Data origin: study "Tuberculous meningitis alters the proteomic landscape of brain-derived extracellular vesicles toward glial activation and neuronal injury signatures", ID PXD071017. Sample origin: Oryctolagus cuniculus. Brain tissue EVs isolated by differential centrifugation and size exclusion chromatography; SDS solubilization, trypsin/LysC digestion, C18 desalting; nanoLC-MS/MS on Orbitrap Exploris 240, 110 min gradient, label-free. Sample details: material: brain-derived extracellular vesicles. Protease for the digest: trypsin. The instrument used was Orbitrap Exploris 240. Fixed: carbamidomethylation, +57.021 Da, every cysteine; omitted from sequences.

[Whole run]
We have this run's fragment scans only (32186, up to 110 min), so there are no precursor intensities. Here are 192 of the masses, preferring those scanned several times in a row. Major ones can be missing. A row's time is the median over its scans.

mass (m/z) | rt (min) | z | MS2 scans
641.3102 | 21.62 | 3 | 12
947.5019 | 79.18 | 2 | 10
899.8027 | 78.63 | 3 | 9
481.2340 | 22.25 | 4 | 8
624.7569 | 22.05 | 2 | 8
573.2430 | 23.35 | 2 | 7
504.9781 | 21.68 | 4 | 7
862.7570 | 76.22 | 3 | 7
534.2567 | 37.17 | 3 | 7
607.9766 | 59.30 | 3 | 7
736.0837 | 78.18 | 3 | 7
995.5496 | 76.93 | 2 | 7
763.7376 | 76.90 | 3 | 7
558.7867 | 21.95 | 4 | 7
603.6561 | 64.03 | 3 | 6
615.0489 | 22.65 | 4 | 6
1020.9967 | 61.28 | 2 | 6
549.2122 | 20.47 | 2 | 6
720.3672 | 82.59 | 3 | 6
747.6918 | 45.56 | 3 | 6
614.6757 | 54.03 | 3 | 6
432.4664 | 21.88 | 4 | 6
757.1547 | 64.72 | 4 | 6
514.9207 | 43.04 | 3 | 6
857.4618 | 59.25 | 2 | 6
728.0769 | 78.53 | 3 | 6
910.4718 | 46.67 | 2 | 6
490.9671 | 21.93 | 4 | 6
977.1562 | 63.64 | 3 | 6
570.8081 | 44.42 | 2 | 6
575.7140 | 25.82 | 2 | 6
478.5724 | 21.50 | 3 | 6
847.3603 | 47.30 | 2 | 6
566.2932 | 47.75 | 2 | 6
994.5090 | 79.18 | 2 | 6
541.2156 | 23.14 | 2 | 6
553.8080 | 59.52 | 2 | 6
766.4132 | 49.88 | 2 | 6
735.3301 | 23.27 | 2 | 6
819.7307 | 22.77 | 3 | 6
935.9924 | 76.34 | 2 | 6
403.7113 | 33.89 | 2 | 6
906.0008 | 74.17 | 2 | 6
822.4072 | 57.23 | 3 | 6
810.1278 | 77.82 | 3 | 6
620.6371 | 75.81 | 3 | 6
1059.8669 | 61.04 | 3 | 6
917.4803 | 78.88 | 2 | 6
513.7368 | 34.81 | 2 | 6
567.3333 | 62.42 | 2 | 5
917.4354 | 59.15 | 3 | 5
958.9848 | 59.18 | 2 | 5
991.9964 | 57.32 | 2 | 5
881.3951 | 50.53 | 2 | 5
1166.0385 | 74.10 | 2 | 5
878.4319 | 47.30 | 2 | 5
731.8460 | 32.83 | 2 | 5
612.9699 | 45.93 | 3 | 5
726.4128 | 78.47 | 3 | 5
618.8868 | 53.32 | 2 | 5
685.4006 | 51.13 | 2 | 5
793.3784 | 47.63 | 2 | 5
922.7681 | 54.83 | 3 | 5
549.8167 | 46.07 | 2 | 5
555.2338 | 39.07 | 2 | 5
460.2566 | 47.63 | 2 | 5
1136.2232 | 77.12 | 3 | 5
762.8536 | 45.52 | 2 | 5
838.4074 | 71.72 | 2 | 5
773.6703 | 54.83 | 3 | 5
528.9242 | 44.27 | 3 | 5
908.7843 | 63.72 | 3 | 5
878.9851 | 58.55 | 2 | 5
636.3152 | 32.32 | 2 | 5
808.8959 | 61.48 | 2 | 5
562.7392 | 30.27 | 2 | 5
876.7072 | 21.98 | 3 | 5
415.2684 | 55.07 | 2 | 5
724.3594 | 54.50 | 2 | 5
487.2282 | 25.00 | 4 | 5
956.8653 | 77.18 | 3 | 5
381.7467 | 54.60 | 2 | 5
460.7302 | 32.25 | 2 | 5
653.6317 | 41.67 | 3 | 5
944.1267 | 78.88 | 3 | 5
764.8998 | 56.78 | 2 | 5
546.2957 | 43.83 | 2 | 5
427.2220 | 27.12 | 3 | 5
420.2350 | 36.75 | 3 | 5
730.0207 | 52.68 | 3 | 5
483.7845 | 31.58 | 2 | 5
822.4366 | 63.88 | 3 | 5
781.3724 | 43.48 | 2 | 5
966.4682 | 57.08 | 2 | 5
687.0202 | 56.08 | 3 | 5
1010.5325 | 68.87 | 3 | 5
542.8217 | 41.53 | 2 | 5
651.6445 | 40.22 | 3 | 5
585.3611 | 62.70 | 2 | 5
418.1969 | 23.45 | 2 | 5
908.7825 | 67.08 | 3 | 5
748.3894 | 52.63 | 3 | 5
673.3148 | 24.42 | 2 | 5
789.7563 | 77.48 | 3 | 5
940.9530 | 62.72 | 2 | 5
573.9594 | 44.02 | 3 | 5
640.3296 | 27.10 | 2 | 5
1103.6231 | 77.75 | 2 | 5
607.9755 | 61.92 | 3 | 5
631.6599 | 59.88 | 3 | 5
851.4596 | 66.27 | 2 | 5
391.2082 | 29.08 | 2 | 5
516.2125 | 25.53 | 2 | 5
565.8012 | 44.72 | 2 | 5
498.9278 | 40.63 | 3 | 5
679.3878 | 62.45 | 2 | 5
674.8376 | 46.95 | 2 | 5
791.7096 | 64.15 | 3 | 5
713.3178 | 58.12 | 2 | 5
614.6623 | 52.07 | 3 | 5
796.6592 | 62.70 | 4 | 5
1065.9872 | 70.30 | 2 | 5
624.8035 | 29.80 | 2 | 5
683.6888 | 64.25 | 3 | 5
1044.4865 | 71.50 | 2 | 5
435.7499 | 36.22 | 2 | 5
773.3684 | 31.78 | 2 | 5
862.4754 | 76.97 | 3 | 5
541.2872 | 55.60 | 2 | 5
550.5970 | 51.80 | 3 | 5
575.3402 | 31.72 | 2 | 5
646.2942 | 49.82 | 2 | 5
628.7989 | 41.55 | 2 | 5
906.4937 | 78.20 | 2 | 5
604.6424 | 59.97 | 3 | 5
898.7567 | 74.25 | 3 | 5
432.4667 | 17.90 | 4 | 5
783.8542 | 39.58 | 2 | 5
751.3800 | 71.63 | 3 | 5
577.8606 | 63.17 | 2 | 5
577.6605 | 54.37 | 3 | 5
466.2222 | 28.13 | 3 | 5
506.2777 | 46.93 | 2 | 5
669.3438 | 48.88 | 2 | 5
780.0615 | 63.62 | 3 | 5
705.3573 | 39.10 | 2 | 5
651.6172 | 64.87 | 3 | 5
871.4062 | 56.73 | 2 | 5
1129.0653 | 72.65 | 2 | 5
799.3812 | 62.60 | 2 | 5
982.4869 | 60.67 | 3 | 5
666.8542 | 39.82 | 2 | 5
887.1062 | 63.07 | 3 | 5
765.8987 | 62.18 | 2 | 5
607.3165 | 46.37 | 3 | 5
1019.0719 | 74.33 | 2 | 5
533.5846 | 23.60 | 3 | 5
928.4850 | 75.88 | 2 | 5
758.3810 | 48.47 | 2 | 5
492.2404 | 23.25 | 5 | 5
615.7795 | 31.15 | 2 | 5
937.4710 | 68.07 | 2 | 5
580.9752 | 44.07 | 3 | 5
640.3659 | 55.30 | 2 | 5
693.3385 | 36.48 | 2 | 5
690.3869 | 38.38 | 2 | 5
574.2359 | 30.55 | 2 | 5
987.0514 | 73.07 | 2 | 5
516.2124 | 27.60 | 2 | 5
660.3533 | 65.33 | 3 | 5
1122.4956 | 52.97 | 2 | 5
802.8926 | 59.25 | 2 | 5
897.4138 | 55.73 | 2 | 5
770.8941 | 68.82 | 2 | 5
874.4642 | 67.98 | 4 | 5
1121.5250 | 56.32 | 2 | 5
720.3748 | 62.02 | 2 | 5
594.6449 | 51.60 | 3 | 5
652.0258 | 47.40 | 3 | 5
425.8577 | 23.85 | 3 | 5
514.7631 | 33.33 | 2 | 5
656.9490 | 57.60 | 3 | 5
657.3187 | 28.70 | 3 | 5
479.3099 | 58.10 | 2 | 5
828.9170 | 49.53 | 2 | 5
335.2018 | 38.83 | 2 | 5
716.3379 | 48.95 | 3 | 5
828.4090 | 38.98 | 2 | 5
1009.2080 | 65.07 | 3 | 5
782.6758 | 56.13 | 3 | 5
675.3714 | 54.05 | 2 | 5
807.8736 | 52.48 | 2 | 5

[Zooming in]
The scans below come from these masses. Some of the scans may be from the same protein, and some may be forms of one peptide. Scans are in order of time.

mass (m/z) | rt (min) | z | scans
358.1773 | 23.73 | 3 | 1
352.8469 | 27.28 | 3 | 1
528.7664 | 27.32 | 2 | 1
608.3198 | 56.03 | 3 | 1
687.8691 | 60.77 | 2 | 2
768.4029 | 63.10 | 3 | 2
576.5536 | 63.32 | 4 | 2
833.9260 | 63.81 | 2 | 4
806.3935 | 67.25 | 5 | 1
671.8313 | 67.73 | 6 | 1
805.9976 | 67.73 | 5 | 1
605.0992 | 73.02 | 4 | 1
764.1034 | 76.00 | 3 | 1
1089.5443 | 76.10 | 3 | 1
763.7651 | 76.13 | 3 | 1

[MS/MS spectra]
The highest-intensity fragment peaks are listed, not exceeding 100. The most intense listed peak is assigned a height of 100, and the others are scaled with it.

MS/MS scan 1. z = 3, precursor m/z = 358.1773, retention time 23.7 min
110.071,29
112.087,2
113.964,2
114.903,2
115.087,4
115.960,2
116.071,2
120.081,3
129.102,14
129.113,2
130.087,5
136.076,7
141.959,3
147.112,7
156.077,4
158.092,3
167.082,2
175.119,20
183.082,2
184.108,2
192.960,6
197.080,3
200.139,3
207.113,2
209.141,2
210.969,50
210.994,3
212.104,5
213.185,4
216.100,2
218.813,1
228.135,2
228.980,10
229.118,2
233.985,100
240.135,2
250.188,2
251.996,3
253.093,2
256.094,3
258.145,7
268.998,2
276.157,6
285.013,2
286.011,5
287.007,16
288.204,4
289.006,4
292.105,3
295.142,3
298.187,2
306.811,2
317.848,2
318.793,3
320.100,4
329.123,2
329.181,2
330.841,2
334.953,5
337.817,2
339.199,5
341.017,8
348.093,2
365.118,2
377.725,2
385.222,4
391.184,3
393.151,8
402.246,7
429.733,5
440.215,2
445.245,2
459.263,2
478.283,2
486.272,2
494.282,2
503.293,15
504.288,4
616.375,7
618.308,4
Match: M(ox)GDHLTNIR (confidence 98%)
Peak identities: y1 (175.119); y2 (288.204); y3 (402.246); y4 (503.293); y5 (616.375); y1-NH3 (158.092); y3-NH3 (385.222); b3-CH4SO (256.094); b4-CH4SO (393.151); Imm-H (110.071); Imm-R-NH3 (112.087); Imm-R (129.113)

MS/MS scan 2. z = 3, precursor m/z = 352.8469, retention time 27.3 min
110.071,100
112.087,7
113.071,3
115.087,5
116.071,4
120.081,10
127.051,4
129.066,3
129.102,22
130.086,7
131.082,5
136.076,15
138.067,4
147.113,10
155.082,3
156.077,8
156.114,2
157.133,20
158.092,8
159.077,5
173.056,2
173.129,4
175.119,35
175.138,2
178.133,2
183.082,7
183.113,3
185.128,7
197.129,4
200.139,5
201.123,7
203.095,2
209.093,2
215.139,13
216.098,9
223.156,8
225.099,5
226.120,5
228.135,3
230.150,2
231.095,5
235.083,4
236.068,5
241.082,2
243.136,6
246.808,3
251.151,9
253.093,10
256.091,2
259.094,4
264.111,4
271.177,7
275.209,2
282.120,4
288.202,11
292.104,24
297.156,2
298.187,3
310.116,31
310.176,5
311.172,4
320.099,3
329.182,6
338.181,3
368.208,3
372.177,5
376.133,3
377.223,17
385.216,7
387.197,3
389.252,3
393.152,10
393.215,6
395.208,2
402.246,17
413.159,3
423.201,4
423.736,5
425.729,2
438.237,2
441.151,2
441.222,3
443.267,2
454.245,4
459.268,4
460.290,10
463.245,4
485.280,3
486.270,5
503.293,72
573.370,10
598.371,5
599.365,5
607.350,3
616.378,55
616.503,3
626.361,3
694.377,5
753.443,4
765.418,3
Relative to scan 1, this peptide measures about 15.99 Da lighter. Recurring here: scan 1's y1, y2, y3, y4 and y5.
Match: MGDHLTNIR (confidence 99%)
Peak identities: y1 (175.119); y2 (288.202); y3 (402.246); y4 (503.293); y5 (616.378); y6 (753.443); y6++ (377.223); y8++ (463.245); b4 (441.151); y1-NH3 (158.092); y2-NH3 (271.177); y3-NH3 (385.216); y4-H2O (485.280); y4-NH3 (486.270); y5-H2O (598.371); y7-H2O++ (425.729); y8-H2O++ (454.245); a4 (413.159); internal GD (173.056); internal LT-H2O (197.129); internal NI-CO (200.139); internal LT (215.139); internal TN (216.098); internal HL-CO (223.156); internal DH-CO (225.099); internal NI (228.135); internal HL (251.151); internal DH (253.093); internal GDH (310.116); internal LTN-H2O (311.172); internal LTN (329.182); internal GDHL (423.201); Imm-H (110.071); Imm-R-NH3 (112.087)
Likely co-fragmented peptide: LEEILANKK (3+), giving y1 (147.113); b2 (243.136); y2 (275.209); b3 (372.177); y3 (389.252); y4 (460.290); y5 (573.370)

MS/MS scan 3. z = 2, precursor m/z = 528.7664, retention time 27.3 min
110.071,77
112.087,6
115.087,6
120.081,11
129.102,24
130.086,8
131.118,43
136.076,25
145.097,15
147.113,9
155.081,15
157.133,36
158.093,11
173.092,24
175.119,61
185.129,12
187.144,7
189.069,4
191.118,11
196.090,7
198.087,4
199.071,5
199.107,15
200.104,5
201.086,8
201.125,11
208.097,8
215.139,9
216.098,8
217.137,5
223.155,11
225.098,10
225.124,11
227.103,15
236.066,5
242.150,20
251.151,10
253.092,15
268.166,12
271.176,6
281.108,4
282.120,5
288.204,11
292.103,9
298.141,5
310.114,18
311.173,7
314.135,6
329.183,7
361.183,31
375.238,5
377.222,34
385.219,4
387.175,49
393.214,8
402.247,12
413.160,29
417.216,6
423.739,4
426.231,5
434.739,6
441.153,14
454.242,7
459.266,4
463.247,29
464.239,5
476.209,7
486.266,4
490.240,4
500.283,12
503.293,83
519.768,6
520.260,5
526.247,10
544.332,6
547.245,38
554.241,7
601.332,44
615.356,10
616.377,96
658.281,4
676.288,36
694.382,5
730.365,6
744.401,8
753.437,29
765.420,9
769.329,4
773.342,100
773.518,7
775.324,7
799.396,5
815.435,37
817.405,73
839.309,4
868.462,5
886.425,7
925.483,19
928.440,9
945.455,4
Same neutral mass as scan 2, at another charge and at about the same time. Recurring here: scan 2's y1, y2, y3, y4, y5, y6, y6++ and y8++.
Match: MGDHLTNIR (confidence 99%)
Peak identities: y1 (175.119); y2 (288.204); y3 (402.247); y4 (503.293); y5 (616.377); y6 (753.437); y6++ (377.222); y7 (868.462); y7++ (434.739); y8 (925.483); y8++ (463.247); b2 (189.069); b4 (441.153); b5 (554.241); b7 (769.329); y1-NH3 (158.093); y2-NH3 (271.176); y3-NH3 (385.219); y4-NH3 (486.266); y8-H2O++ (454.242); a4 (413.160); a5 (526.247); prec-H2O++ (519.768); prec-NH3++ (520.260); internal GDH (310.114); internal LTN-H2O (311.173); internal LTN (329.183); Imm-H (110.071); Imm-R-NH3 (112.087)
Likely co-fragmented peptide: ATLPEADGER (2+), giving b2 (173.092); y3 (361.183); y4 (476.209); y5 (547.245); y6 (676.288); y7 (773.342); y8 (886.425)

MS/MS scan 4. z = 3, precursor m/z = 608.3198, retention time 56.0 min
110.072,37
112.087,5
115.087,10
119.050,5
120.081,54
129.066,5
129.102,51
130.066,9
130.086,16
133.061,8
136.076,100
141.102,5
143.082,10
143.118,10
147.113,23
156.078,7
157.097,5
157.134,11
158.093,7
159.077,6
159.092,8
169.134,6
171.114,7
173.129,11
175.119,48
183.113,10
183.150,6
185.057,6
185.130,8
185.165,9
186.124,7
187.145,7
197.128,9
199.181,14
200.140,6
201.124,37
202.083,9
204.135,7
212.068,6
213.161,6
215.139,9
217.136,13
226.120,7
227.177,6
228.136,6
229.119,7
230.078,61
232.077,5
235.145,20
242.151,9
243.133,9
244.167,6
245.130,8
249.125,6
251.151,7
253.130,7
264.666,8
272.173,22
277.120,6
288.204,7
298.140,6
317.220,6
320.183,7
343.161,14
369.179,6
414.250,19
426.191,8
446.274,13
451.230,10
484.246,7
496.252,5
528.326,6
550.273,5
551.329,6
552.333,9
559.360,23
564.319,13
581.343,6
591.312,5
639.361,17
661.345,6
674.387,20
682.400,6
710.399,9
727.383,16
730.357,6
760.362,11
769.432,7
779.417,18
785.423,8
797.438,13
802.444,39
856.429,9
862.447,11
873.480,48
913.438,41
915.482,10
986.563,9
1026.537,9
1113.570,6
Match: RLSGPQASLGEYLFER (confidence 99%)
Peak identities: y1 (175.119); y3 (451.230); y3++ (226.120); y4 (564.319); y5 (727.383); y6 (856.429); y7 (913.438); y8 (1026.537); y9 (1113.570); b4 (414.250); b6 (639.361); b6++ (320.183); b7 (710.399); b8 (797.438); y1-NH3 (158.093); b8-H2O (779.417); a7 (682.400); a8 (769.432); Imm-R-NH3 (112.087); Imm-F (120.081); Imm-Y (136.076)
Likely co-fragmented peptide: DNLAQDLGTLR (2+), giving b2 (230.078); y2 (288.204); b3 (343.161); y4 (446.274); y5 (559.360); y6 (674.387); y7 (802.444); y8 (873.480)

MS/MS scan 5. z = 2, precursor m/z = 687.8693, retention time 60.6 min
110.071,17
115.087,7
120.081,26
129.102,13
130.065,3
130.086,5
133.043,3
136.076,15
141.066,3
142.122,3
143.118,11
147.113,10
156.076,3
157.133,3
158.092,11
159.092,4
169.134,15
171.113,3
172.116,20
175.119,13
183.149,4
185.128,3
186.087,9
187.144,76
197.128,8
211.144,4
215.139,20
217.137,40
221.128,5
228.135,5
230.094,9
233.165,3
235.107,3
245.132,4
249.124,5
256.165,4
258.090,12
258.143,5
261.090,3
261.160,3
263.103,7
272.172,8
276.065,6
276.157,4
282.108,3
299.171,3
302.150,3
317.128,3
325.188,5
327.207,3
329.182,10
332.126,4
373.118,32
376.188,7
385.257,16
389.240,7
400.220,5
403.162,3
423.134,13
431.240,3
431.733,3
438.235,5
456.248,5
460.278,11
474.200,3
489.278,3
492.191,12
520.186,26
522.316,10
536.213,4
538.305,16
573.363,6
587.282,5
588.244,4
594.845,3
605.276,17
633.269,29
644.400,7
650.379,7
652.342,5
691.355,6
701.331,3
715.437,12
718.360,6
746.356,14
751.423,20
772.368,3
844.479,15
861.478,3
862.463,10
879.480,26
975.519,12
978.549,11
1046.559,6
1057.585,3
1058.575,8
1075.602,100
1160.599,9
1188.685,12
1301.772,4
Match: TLNAMEAALALEK (confidence 99%)
Peak identities: y1 (147.113); y2 (276.157); y3 (389.240); y4 (460.278); y5 (573.363); y6 (644.400); y7 (715.437); y8 (844.479); y9 (975.519); y10 (1046.559); y11 (1160.599); b2 (215.139); b3 (329.182); b4 (400.220); y1-H2O (129.102); y1-NH3 (130.086); y2-H2O (258.143); b2-H2O (197.128); a2 (187.144); internal AAL (256.165); internal LNA (299.171); internal NAM (317.128); internal AME (332.126)

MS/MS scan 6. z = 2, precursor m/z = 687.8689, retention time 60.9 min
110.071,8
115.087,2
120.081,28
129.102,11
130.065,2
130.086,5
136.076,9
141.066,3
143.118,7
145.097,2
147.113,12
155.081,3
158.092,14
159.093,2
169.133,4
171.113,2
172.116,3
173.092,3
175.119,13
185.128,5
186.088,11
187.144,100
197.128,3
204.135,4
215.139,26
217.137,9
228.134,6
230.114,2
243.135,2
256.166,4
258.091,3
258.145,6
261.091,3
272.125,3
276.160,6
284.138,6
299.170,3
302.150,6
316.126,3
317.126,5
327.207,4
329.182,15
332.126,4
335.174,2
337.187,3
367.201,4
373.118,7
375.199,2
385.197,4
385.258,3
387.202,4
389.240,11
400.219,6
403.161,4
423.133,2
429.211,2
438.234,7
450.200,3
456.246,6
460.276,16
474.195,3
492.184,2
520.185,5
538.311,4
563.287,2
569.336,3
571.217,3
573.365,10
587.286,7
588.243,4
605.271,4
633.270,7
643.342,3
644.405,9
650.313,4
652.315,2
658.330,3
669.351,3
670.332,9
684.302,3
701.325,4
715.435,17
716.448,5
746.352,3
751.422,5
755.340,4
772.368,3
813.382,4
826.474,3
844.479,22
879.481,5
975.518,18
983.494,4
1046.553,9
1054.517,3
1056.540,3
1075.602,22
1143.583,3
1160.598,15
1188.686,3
The same precursor as scan 5 and at about the same time. The peaks in common include scan 5's y3, y4, y5, y7, y8, y9, y10 and y11.
Match: TLNAMEAALALEK (confidence 99%)
Peak identities: y1 (147.113); y3 (389.240); y4 (460.276); y5 (573.365); y7 (715.435); y8 (844.479); y9 (975.518); y10 (1046.553); y11 (1160.598); b2 (215.139); b3 (329.182); b4 (400.219); y1-H2O (129.102); y1-NH3 (130.086); y2-H2O (258.145); y8-H2O (826.474); b2-H2O (197.128); a2 (187.144); internal NA-CO (158.092); internal AL (185.128); internal NA (186.088); internal LN (228.134); internal LE (243.135); internal AAL (256.166); internal ME (261.091); internal EAA (272.125); internal LNA (299.170); internal NAM (317.126); internal AME (332.126)

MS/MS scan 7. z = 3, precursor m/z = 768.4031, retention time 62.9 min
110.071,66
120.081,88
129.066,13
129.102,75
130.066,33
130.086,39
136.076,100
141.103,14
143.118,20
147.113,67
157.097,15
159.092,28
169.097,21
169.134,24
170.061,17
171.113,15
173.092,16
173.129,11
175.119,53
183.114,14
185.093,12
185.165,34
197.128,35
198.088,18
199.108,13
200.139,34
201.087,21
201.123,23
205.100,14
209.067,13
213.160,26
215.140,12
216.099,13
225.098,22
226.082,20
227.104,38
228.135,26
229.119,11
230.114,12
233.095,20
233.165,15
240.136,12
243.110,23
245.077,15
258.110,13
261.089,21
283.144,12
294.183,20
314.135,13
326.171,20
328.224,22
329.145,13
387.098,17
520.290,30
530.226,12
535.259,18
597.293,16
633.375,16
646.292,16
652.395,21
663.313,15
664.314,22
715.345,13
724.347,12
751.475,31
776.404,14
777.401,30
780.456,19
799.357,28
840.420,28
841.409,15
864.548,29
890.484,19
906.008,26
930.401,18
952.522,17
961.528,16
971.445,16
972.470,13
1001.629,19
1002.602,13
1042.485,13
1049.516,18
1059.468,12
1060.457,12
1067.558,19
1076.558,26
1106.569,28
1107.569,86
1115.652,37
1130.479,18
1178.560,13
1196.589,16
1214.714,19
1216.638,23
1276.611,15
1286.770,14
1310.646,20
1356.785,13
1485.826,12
Match: QNYSPEVEAAVNHLVNLHLR (confidence 90%)
Peak identities: y1 (175.119); y5 (652.395); y7 (864.548); y9 (1115.652); y10 (1214.714); y12 (1356.785); y13 (1485.826); y16++ (906.008); b2 (243.110); b2-H2O (225.098); b2-NH3 (226.082); b8-NH3 (930.401); Imm-H (110.071); Imm-Y (136.076)
Likely co-fragmented peptide: EDLECLIQEQMK (2+), giving y1 (147.113); b2 (245.077); y4 (535.259); y5 (663.313); y6 (776.404); y8 (1049.516); y9 (1178.560)

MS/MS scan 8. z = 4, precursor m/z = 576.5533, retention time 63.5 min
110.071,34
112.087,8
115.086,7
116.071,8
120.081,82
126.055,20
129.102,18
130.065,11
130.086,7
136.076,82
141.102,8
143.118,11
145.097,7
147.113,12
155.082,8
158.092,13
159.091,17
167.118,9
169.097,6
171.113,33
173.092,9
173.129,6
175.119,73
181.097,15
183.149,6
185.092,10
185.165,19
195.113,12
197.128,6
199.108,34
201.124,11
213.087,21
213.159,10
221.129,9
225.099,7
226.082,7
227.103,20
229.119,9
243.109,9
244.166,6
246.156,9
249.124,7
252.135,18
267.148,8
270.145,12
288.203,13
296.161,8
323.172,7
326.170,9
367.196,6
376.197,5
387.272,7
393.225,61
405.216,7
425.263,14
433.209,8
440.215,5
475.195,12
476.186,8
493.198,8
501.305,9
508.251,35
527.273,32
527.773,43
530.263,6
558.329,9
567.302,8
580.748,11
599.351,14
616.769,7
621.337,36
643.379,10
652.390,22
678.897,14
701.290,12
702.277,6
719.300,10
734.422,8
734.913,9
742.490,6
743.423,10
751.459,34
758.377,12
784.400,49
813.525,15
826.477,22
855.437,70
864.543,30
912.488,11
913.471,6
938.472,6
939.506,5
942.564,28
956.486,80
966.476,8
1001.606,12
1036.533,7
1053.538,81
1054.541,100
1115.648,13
The same neutral mass as scan 7, at another charge. Recurring here: that scan's b2, y1, y5, y7 and y9.
Match: QNYSPEVEAAVNHLVNLHLR (confidence 99%)
Peak identities: y1 (175.119); y2 (288.203); y3 (425.263); y5 (652.390); y6 (751.459); y7 (864.543); y8 (1001.606); y8++ (501.305); y9 (1115.648); y9++ (558.329); y11++ (643.379); y12++ (678.897); y13++ (743.423); b2 (243.109); b6 (719.300); y1-NH3 (158.092); y10-NH3++ (599.351); y13-NH3++ (734.913); b2-H2O (225.099); b2-NH3 (226.082); b4-H2O (475.195); b6-H2O (701.290); b6-NH3 (702.277); internal PEV (326.170); Imm-H (110.071); Imm-R-NH3 (112.087); Imm-Y (136.076)

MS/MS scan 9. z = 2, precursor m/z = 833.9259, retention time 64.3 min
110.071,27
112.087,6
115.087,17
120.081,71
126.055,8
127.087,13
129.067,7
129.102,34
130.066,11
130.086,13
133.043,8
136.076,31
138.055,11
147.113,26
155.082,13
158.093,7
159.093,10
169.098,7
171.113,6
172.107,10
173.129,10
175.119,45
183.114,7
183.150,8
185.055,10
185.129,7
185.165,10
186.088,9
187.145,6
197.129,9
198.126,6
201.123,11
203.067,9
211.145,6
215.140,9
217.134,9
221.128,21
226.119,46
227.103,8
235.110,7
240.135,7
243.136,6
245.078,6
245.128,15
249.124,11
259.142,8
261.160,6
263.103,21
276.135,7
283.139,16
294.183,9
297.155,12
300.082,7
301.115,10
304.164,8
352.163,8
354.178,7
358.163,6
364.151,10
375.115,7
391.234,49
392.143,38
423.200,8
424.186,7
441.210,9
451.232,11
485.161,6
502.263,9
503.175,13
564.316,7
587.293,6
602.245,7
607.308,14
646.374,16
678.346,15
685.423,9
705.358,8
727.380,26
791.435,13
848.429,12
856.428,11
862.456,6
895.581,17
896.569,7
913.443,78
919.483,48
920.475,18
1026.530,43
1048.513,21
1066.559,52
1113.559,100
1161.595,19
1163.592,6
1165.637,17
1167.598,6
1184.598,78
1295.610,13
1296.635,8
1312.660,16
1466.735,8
Relative to scan 4, the neutral mass is about 156.10 Da lighter. The peaks in common include that scan's y1, y3, y4, y5, y6, y7, y8 and y9.
Match: LSGPQASLGEYLFER (confidence 99%)
Peak identities: y1 (175.119); y2 (304.164); y3 (451.232); y4 (564.316); y5 (727.380); y6 (856.428); y7 (913.443); y8 (1026.530); y9 (1113.559); y10 (1184.598); y11 (1312.660); y12++ (705.358); y13 (1466.735); b2 (201.123); y1-NH3 (158.093); b2-H2O (183.114); b3-H2O (240.135); a2 (173.129); internal GPQ (283.139); internal PQA (297.155); internal GPQA (354.178); Imm-R-NH3 (112.087); Imm-F (120.081); Imm-Y (136.076)

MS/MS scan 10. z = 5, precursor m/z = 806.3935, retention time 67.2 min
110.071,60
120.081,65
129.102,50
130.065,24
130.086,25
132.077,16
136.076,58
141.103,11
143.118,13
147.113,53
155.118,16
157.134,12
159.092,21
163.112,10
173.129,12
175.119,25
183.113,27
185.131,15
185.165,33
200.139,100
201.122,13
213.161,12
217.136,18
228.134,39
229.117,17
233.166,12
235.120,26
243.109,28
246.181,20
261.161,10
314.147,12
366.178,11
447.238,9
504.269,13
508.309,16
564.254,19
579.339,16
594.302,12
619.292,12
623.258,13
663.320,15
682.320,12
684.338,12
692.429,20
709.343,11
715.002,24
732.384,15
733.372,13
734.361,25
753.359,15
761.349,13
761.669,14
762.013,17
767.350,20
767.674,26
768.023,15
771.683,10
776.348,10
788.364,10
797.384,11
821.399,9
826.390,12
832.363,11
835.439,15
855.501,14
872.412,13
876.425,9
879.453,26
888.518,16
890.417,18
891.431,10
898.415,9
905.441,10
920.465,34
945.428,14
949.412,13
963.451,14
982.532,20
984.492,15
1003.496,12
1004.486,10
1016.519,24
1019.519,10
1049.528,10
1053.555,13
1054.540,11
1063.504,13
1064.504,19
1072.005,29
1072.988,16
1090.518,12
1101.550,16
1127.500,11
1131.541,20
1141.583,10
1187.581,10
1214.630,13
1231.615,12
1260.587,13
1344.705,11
Match: NLNQALLDLHALGSAHTDPHLCDFLEN(deam)HFLDEEVK picked at isotope +1 (confidence 85%)
Peak identities: y1 (147.113); y2 (246.181); y4 (504.269); y5 (619.292); y6 (732.384); y7 (879.453); y8 (1016.519); y9 (1131.541); y10 (1260.587); y14++ (898.415); y17++ (1072.005); y17+++ (715.002); y18+++ (753.359); b2 (228.134); b27+++ (1004.486); y1-H2O (129.102); y1-NH3 (130.086); y17-NH3++ (1063.504); b22-H2O++ (1187.581); a2 (200.139); internal NQA (314.147); internal DLH (366.178); Imm-H (110.071); Imm-F (120.081)

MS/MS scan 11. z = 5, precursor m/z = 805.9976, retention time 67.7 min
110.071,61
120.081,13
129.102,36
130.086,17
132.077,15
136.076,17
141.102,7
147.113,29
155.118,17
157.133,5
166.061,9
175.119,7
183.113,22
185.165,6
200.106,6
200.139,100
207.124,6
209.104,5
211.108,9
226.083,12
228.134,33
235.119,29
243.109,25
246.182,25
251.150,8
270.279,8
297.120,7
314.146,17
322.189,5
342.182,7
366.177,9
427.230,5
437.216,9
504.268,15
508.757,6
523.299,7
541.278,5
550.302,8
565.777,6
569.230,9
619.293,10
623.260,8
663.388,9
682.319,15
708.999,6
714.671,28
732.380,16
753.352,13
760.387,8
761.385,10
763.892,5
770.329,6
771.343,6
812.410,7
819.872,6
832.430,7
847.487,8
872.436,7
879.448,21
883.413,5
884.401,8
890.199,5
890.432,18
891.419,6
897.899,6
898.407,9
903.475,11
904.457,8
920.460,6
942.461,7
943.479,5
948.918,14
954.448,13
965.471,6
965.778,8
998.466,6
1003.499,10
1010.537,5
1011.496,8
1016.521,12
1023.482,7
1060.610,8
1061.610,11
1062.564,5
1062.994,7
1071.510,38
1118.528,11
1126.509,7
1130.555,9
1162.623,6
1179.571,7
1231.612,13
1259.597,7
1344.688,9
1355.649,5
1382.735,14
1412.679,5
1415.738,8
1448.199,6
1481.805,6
Match: NLNQALLDLHALGSAHTDPHLCDFLENHFLDEEVK (confidence 99%)
Peak identities: y1 (147.113); y2 (246.182); y4 (504.268); y5 (619.293); y6 (732.380); y7 (879.448); y8 (1016.521); y8++ (508.757); y9 (1130.555); y9++ (565.777); y10 (1259.597); y12++ (760.387); y14++ (897.899); y15++ (954.448); y16+++ (682.319); y17++ (1071.510); y17+++ (714.671); y25+++ (965.471); b2 (228.134); b3 (342.182); b5 (541.278); y1-H2O (129.102); y1-NH3 (130.086); y11-NH3 (1355.649); y17-NH3++ (1062.994); b2-NH3 (211.108); a2 (200.139); internal PH-CO (207.124); internal HA (209.104); internal PH (235.119); internal NQ (243.109); internal LH (251.150); internal NQA (314.146); internal LHA (322.189); internal DLH (366.177); internal LNQA (427.230); internal DLHA (437.216); internal PHLCD (623.260); internal PHLCDF (770.329); Imm-H (110.071); Imm-F (120.081); y14++ iso1 (898.407)

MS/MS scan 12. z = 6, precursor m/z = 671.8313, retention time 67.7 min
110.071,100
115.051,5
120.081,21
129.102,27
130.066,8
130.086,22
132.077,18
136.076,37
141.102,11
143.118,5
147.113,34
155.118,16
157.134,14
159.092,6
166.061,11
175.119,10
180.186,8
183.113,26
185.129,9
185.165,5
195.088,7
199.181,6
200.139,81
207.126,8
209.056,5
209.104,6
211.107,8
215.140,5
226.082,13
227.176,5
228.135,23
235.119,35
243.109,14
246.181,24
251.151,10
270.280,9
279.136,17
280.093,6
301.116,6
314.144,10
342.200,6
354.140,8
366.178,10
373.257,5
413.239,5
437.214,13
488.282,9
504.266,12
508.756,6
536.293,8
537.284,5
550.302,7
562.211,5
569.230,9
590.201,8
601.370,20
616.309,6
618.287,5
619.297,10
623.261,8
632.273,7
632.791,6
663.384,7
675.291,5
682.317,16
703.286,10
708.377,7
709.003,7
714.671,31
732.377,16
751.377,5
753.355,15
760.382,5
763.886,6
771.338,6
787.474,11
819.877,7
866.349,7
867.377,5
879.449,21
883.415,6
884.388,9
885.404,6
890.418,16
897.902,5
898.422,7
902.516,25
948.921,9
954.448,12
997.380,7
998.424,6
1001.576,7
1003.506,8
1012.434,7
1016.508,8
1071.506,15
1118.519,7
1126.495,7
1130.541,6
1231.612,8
Same neutral mass as scan 11, at another charge and at about the same time. Shared peaks include scan 11's y8++, y9, y12++, y14++, y15++, y16+++, y17++ and y17+++.
Match: NLNQALLDLHALGSAHTDPHLCDFLENHFLDEEVK (confidence 90%)
Peak identities: y1 (147.113); y2 (246.181); y4 (504.266); y5 (619.297); y6 (732.377); y7 (879.449); y8 (1016.508); y8++ (508.756); y9 (1130.541); y12++ (760.382); y14++ (897.902); y15++ (954.448); y16+++ (682.317); y17++ (1071.506); y17+++ (714.671); b2 (228.135); y1-H2O (129.102); y1-NH3 (130.086); y12-H2O++ (751.377); b2-NH3 (211.107); a2 (200.139); internal NQA (314.144); internal LLD (342.200); internal HTD (354.140); internal DLH (366.178); internal ALLD (413.239); internal DLHA (437.214); internal PHLCD (623.261); Imm-H (110.071); Imm-F (120.081)

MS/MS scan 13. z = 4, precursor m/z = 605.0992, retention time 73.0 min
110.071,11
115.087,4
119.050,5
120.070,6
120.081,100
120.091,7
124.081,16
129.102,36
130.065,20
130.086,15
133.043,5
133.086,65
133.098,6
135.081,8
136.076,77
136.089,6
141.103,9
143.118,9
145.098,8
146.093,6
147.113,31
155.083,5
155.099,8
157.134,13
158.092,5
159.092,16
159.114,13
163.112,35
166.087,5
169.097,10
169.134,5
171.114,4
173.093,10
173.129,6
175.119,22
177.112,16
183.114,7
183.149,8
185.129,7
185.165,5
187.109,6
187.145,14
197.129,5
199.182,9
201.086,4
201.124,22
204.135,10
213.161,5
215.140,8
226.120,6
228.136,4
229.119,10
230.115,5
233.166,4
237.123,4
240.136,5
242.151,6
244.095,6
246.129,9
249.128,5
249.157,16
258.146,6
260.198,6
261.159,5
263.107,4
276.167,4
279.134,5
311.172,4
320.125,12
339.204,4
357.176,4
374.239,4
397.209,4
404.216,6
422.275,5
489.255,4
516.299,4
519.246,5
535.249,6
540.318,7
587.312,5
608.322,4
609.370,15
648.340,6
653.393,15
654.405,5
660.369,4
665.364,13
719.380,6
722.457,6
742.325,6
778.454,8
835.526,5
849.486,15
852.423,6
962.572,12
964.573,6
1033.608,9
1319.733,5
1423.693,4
Match: SVKPQILSVFGDIALALGGEFKK (confidence 99%)
Peak identities: y1 (147.113); y3 (422.275); y4++ (276.167); y6 (665.364); y7 (778.454); y8 (849.486); y9 (962.572); y10 (1033.608); b2 (187.109); b5 (540.318); b6 (653.393); y1-H2O (129.102); y1-NH3 (130.086); y6-NH3 (648.340); b2-H2O (169.097); a2 (159.114); internal LGG (228.136); internal ALG (242.151); internal GGE (244.095); internal FGD (320.125); internal PQI (339.204); internal GDIA (357.176); Imm-F (120.081)

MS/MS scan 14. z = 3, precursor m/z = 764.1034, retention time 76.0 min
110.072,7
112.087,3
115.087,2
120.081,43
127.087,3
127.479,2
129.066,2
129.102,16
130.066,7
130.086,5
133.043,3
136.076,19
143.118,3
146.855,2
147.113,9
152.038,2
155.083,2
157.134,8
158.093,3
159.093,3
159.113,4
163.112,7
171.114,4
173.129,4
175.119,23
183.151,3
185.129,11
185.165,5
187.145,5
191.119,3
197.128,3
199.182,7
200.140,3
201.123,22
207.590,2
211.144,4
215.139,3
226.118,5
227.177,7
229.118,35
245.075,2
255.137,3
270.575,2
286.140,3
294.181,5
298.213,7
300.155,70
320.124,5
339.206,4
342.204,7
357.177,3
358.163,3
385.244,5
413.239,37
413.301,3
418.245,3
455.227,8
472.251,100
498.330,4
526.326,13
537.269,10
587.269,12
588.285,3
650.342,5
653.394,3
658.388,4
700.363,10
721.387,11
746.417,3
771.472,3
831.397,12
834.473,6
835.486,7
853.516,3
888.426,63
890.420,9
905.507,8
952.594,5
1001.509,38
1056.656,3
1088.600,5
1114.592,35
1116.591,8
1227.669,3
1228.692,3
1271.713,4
Match: SVKPQILSVFGDIALALGGEFK picked at isotope +1 (confidence 90%)
Peak identities: y1 (147.113); y2 (294.181); y5 (537.269); y6 (650.342); y7 (721.387); y8 (834.473); y9 (905.507); b6 (653.394); b8 (853.516); b9 (952.594); b12 (1271.713); y1-H2O (129.102); y1-NH3 (130.086); y11-NH3 (1116.591); a2 (159.113); Imm-F (120.081)

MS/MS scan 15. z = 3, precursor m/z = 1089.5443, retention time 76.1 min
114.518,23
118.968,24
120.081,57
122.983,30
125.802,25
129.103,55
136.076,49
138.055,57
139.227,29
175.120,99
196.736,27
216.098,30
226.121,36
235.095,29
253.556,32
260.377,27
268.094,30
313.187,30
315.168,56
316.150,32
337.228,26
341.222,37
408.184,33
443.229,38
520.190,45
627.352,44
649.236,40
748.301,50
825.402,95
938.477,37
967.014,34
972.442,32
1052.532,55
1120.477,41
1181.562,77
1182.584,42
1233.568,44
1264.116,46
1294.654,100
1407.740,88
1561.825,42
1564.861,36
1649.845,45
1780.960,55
Match: ALQSNILPFCDEVMQLLLENLGNENVHR (confidence 90%)
Peak identities: y1 (175.120); y7 (825.402); y8 (938.477); y9 (1052.532); y10 (1181.562); y11 (1294.654); y12 (1407.740); y21++ (1264.116); b3 (313.187); b6 (627.352); internal SNI (315.168); internal NIL (341.222); internal LQSN (443.229); internal PFCD (520.190); internal PFCDE (649.236); internal PFCDEV (748.301); Imm-F (120.081)

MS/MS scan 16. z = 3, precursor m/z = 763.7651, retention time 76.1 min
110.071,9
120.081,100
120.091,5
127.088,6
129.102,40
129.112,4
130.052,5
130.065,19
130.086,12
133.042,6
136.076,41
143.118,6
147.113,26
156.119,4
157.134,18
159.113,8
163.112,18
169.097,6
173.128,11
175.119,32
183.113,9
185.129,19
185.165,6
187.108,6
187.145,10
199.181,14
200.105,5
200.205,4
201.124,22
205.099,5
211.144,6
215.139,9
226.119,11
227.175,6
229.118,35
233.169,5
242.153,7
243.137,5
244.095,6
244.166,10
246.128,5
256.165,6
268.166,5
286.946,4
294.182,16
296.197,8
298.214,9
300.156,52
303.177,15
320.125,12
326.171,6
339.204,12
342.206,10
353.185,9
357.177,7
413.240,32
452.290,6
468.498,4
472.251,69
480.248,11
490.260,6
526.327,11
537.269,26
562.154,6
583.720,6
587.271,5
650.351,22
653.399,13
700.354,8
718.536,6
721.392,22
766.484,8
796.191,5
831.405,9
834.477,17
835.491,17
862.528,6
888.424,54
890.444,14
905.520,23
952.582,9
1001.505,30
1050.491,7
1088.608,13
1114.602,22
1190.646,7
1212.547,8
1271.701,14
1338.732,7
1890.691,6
Relative to scan 13, the neutral mass is about 128.09 Da lighter. The peaks in common include that scan's b2, b6 and y1. Moved by the same mass: that scan's y3 to 294.182 (y2 here), y6 to 537.269 (y5 here), y7 to 650.351 (y6 here), y8 to 721.392 (y7 here), y9 to 834.477 (y8 here).
Match: SVKPQILSVFGDIALALGGEFK (confidence 99%)
Peak identities: y1 (147.113); y2 (294.182); y4 (480.248); y5 (537.269); y6 (650.351); y7 (721.392); y8 (834.477); y9 (905.520); y12 (1190.646); b2 (187.108); b6 (653.399); b7 (766.484); b9 (952.582); b12 (1271.701); y1-H2O (129.102); y1-NH3 (130.086); b2-H2O (169.097); a2 (159.113); internal ALG (242.153); internal GGE (244.095); internal ALA (256.165); internal IAL (298.214); internal DIA (300.156); internal FGD (320.125); internal PQI (339.204); internal GDIA (357.177); internal DIAL (413.240); internal PQIL (452.290); Imm-F (120.081)

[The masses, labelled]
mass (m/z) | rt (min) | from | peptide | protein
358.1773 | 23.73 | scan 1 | M(ox)GDHLTNIR | FTL
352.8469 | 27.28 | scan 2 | MGDHLTNIR | FTL
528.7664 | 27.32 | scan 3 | MGDHLTNIR | FTL
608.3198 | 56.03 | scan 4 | RLSGPQASLGEYLFER | FTL
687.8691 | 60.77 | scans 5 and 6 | TLNAMEAALALEK | FTL
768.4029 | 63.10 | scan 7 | QNYSPEVEAAVNHLVNLHLR | FTL
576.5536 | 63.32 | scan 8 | QNYSPEVEAAVNHLVNLHLR | FTL
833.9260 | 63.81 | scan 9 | LSGPQASLGEYLFER | FTL
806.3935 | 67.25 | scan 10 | NLNQALLDLHALGSAHTDPHLCDFLEN(deam)HFLDEEVK picked at isotope +1 | FTL
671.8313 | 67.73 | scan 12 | NLNQALLDLHALGSAHTDPHLCDFLENHFLDEEVK | FTL
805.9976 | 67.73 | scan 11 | NLNQALLDLHALGSAHTDPHLCDFLENHFLDEEVK | FTL
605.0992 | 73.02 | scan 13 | SVKPQILSVFGDIALALGGEFKK | KPNB1
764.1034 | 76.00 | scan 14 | SVKPQILSVFGDIALALGGEFK picked at isotope +1 | KPNB1
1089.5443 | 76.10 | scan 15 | ALQSNILPFCDEVMQLLLENLGNENVHR | KPNB1
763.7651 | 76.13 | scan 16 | SVKPQILSVFGDIALALGGEFK | KPNB1

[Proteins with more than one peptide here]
- Scans 1, 2, 3, 4, 5, 6, 7, 8, 9, 10, 11 and 12: 6 peptides of Ferritin light chain (FTL, P09451). These scans cover residues 7-26, 93-140 and 145-169 of its 175 residues.
- Scans 13, 14, 15 and 16: 3 peptides of Importin subunit beta-1 (KPNB1, G1T9F3). These scans cover residues 680-730 of its 876 residues.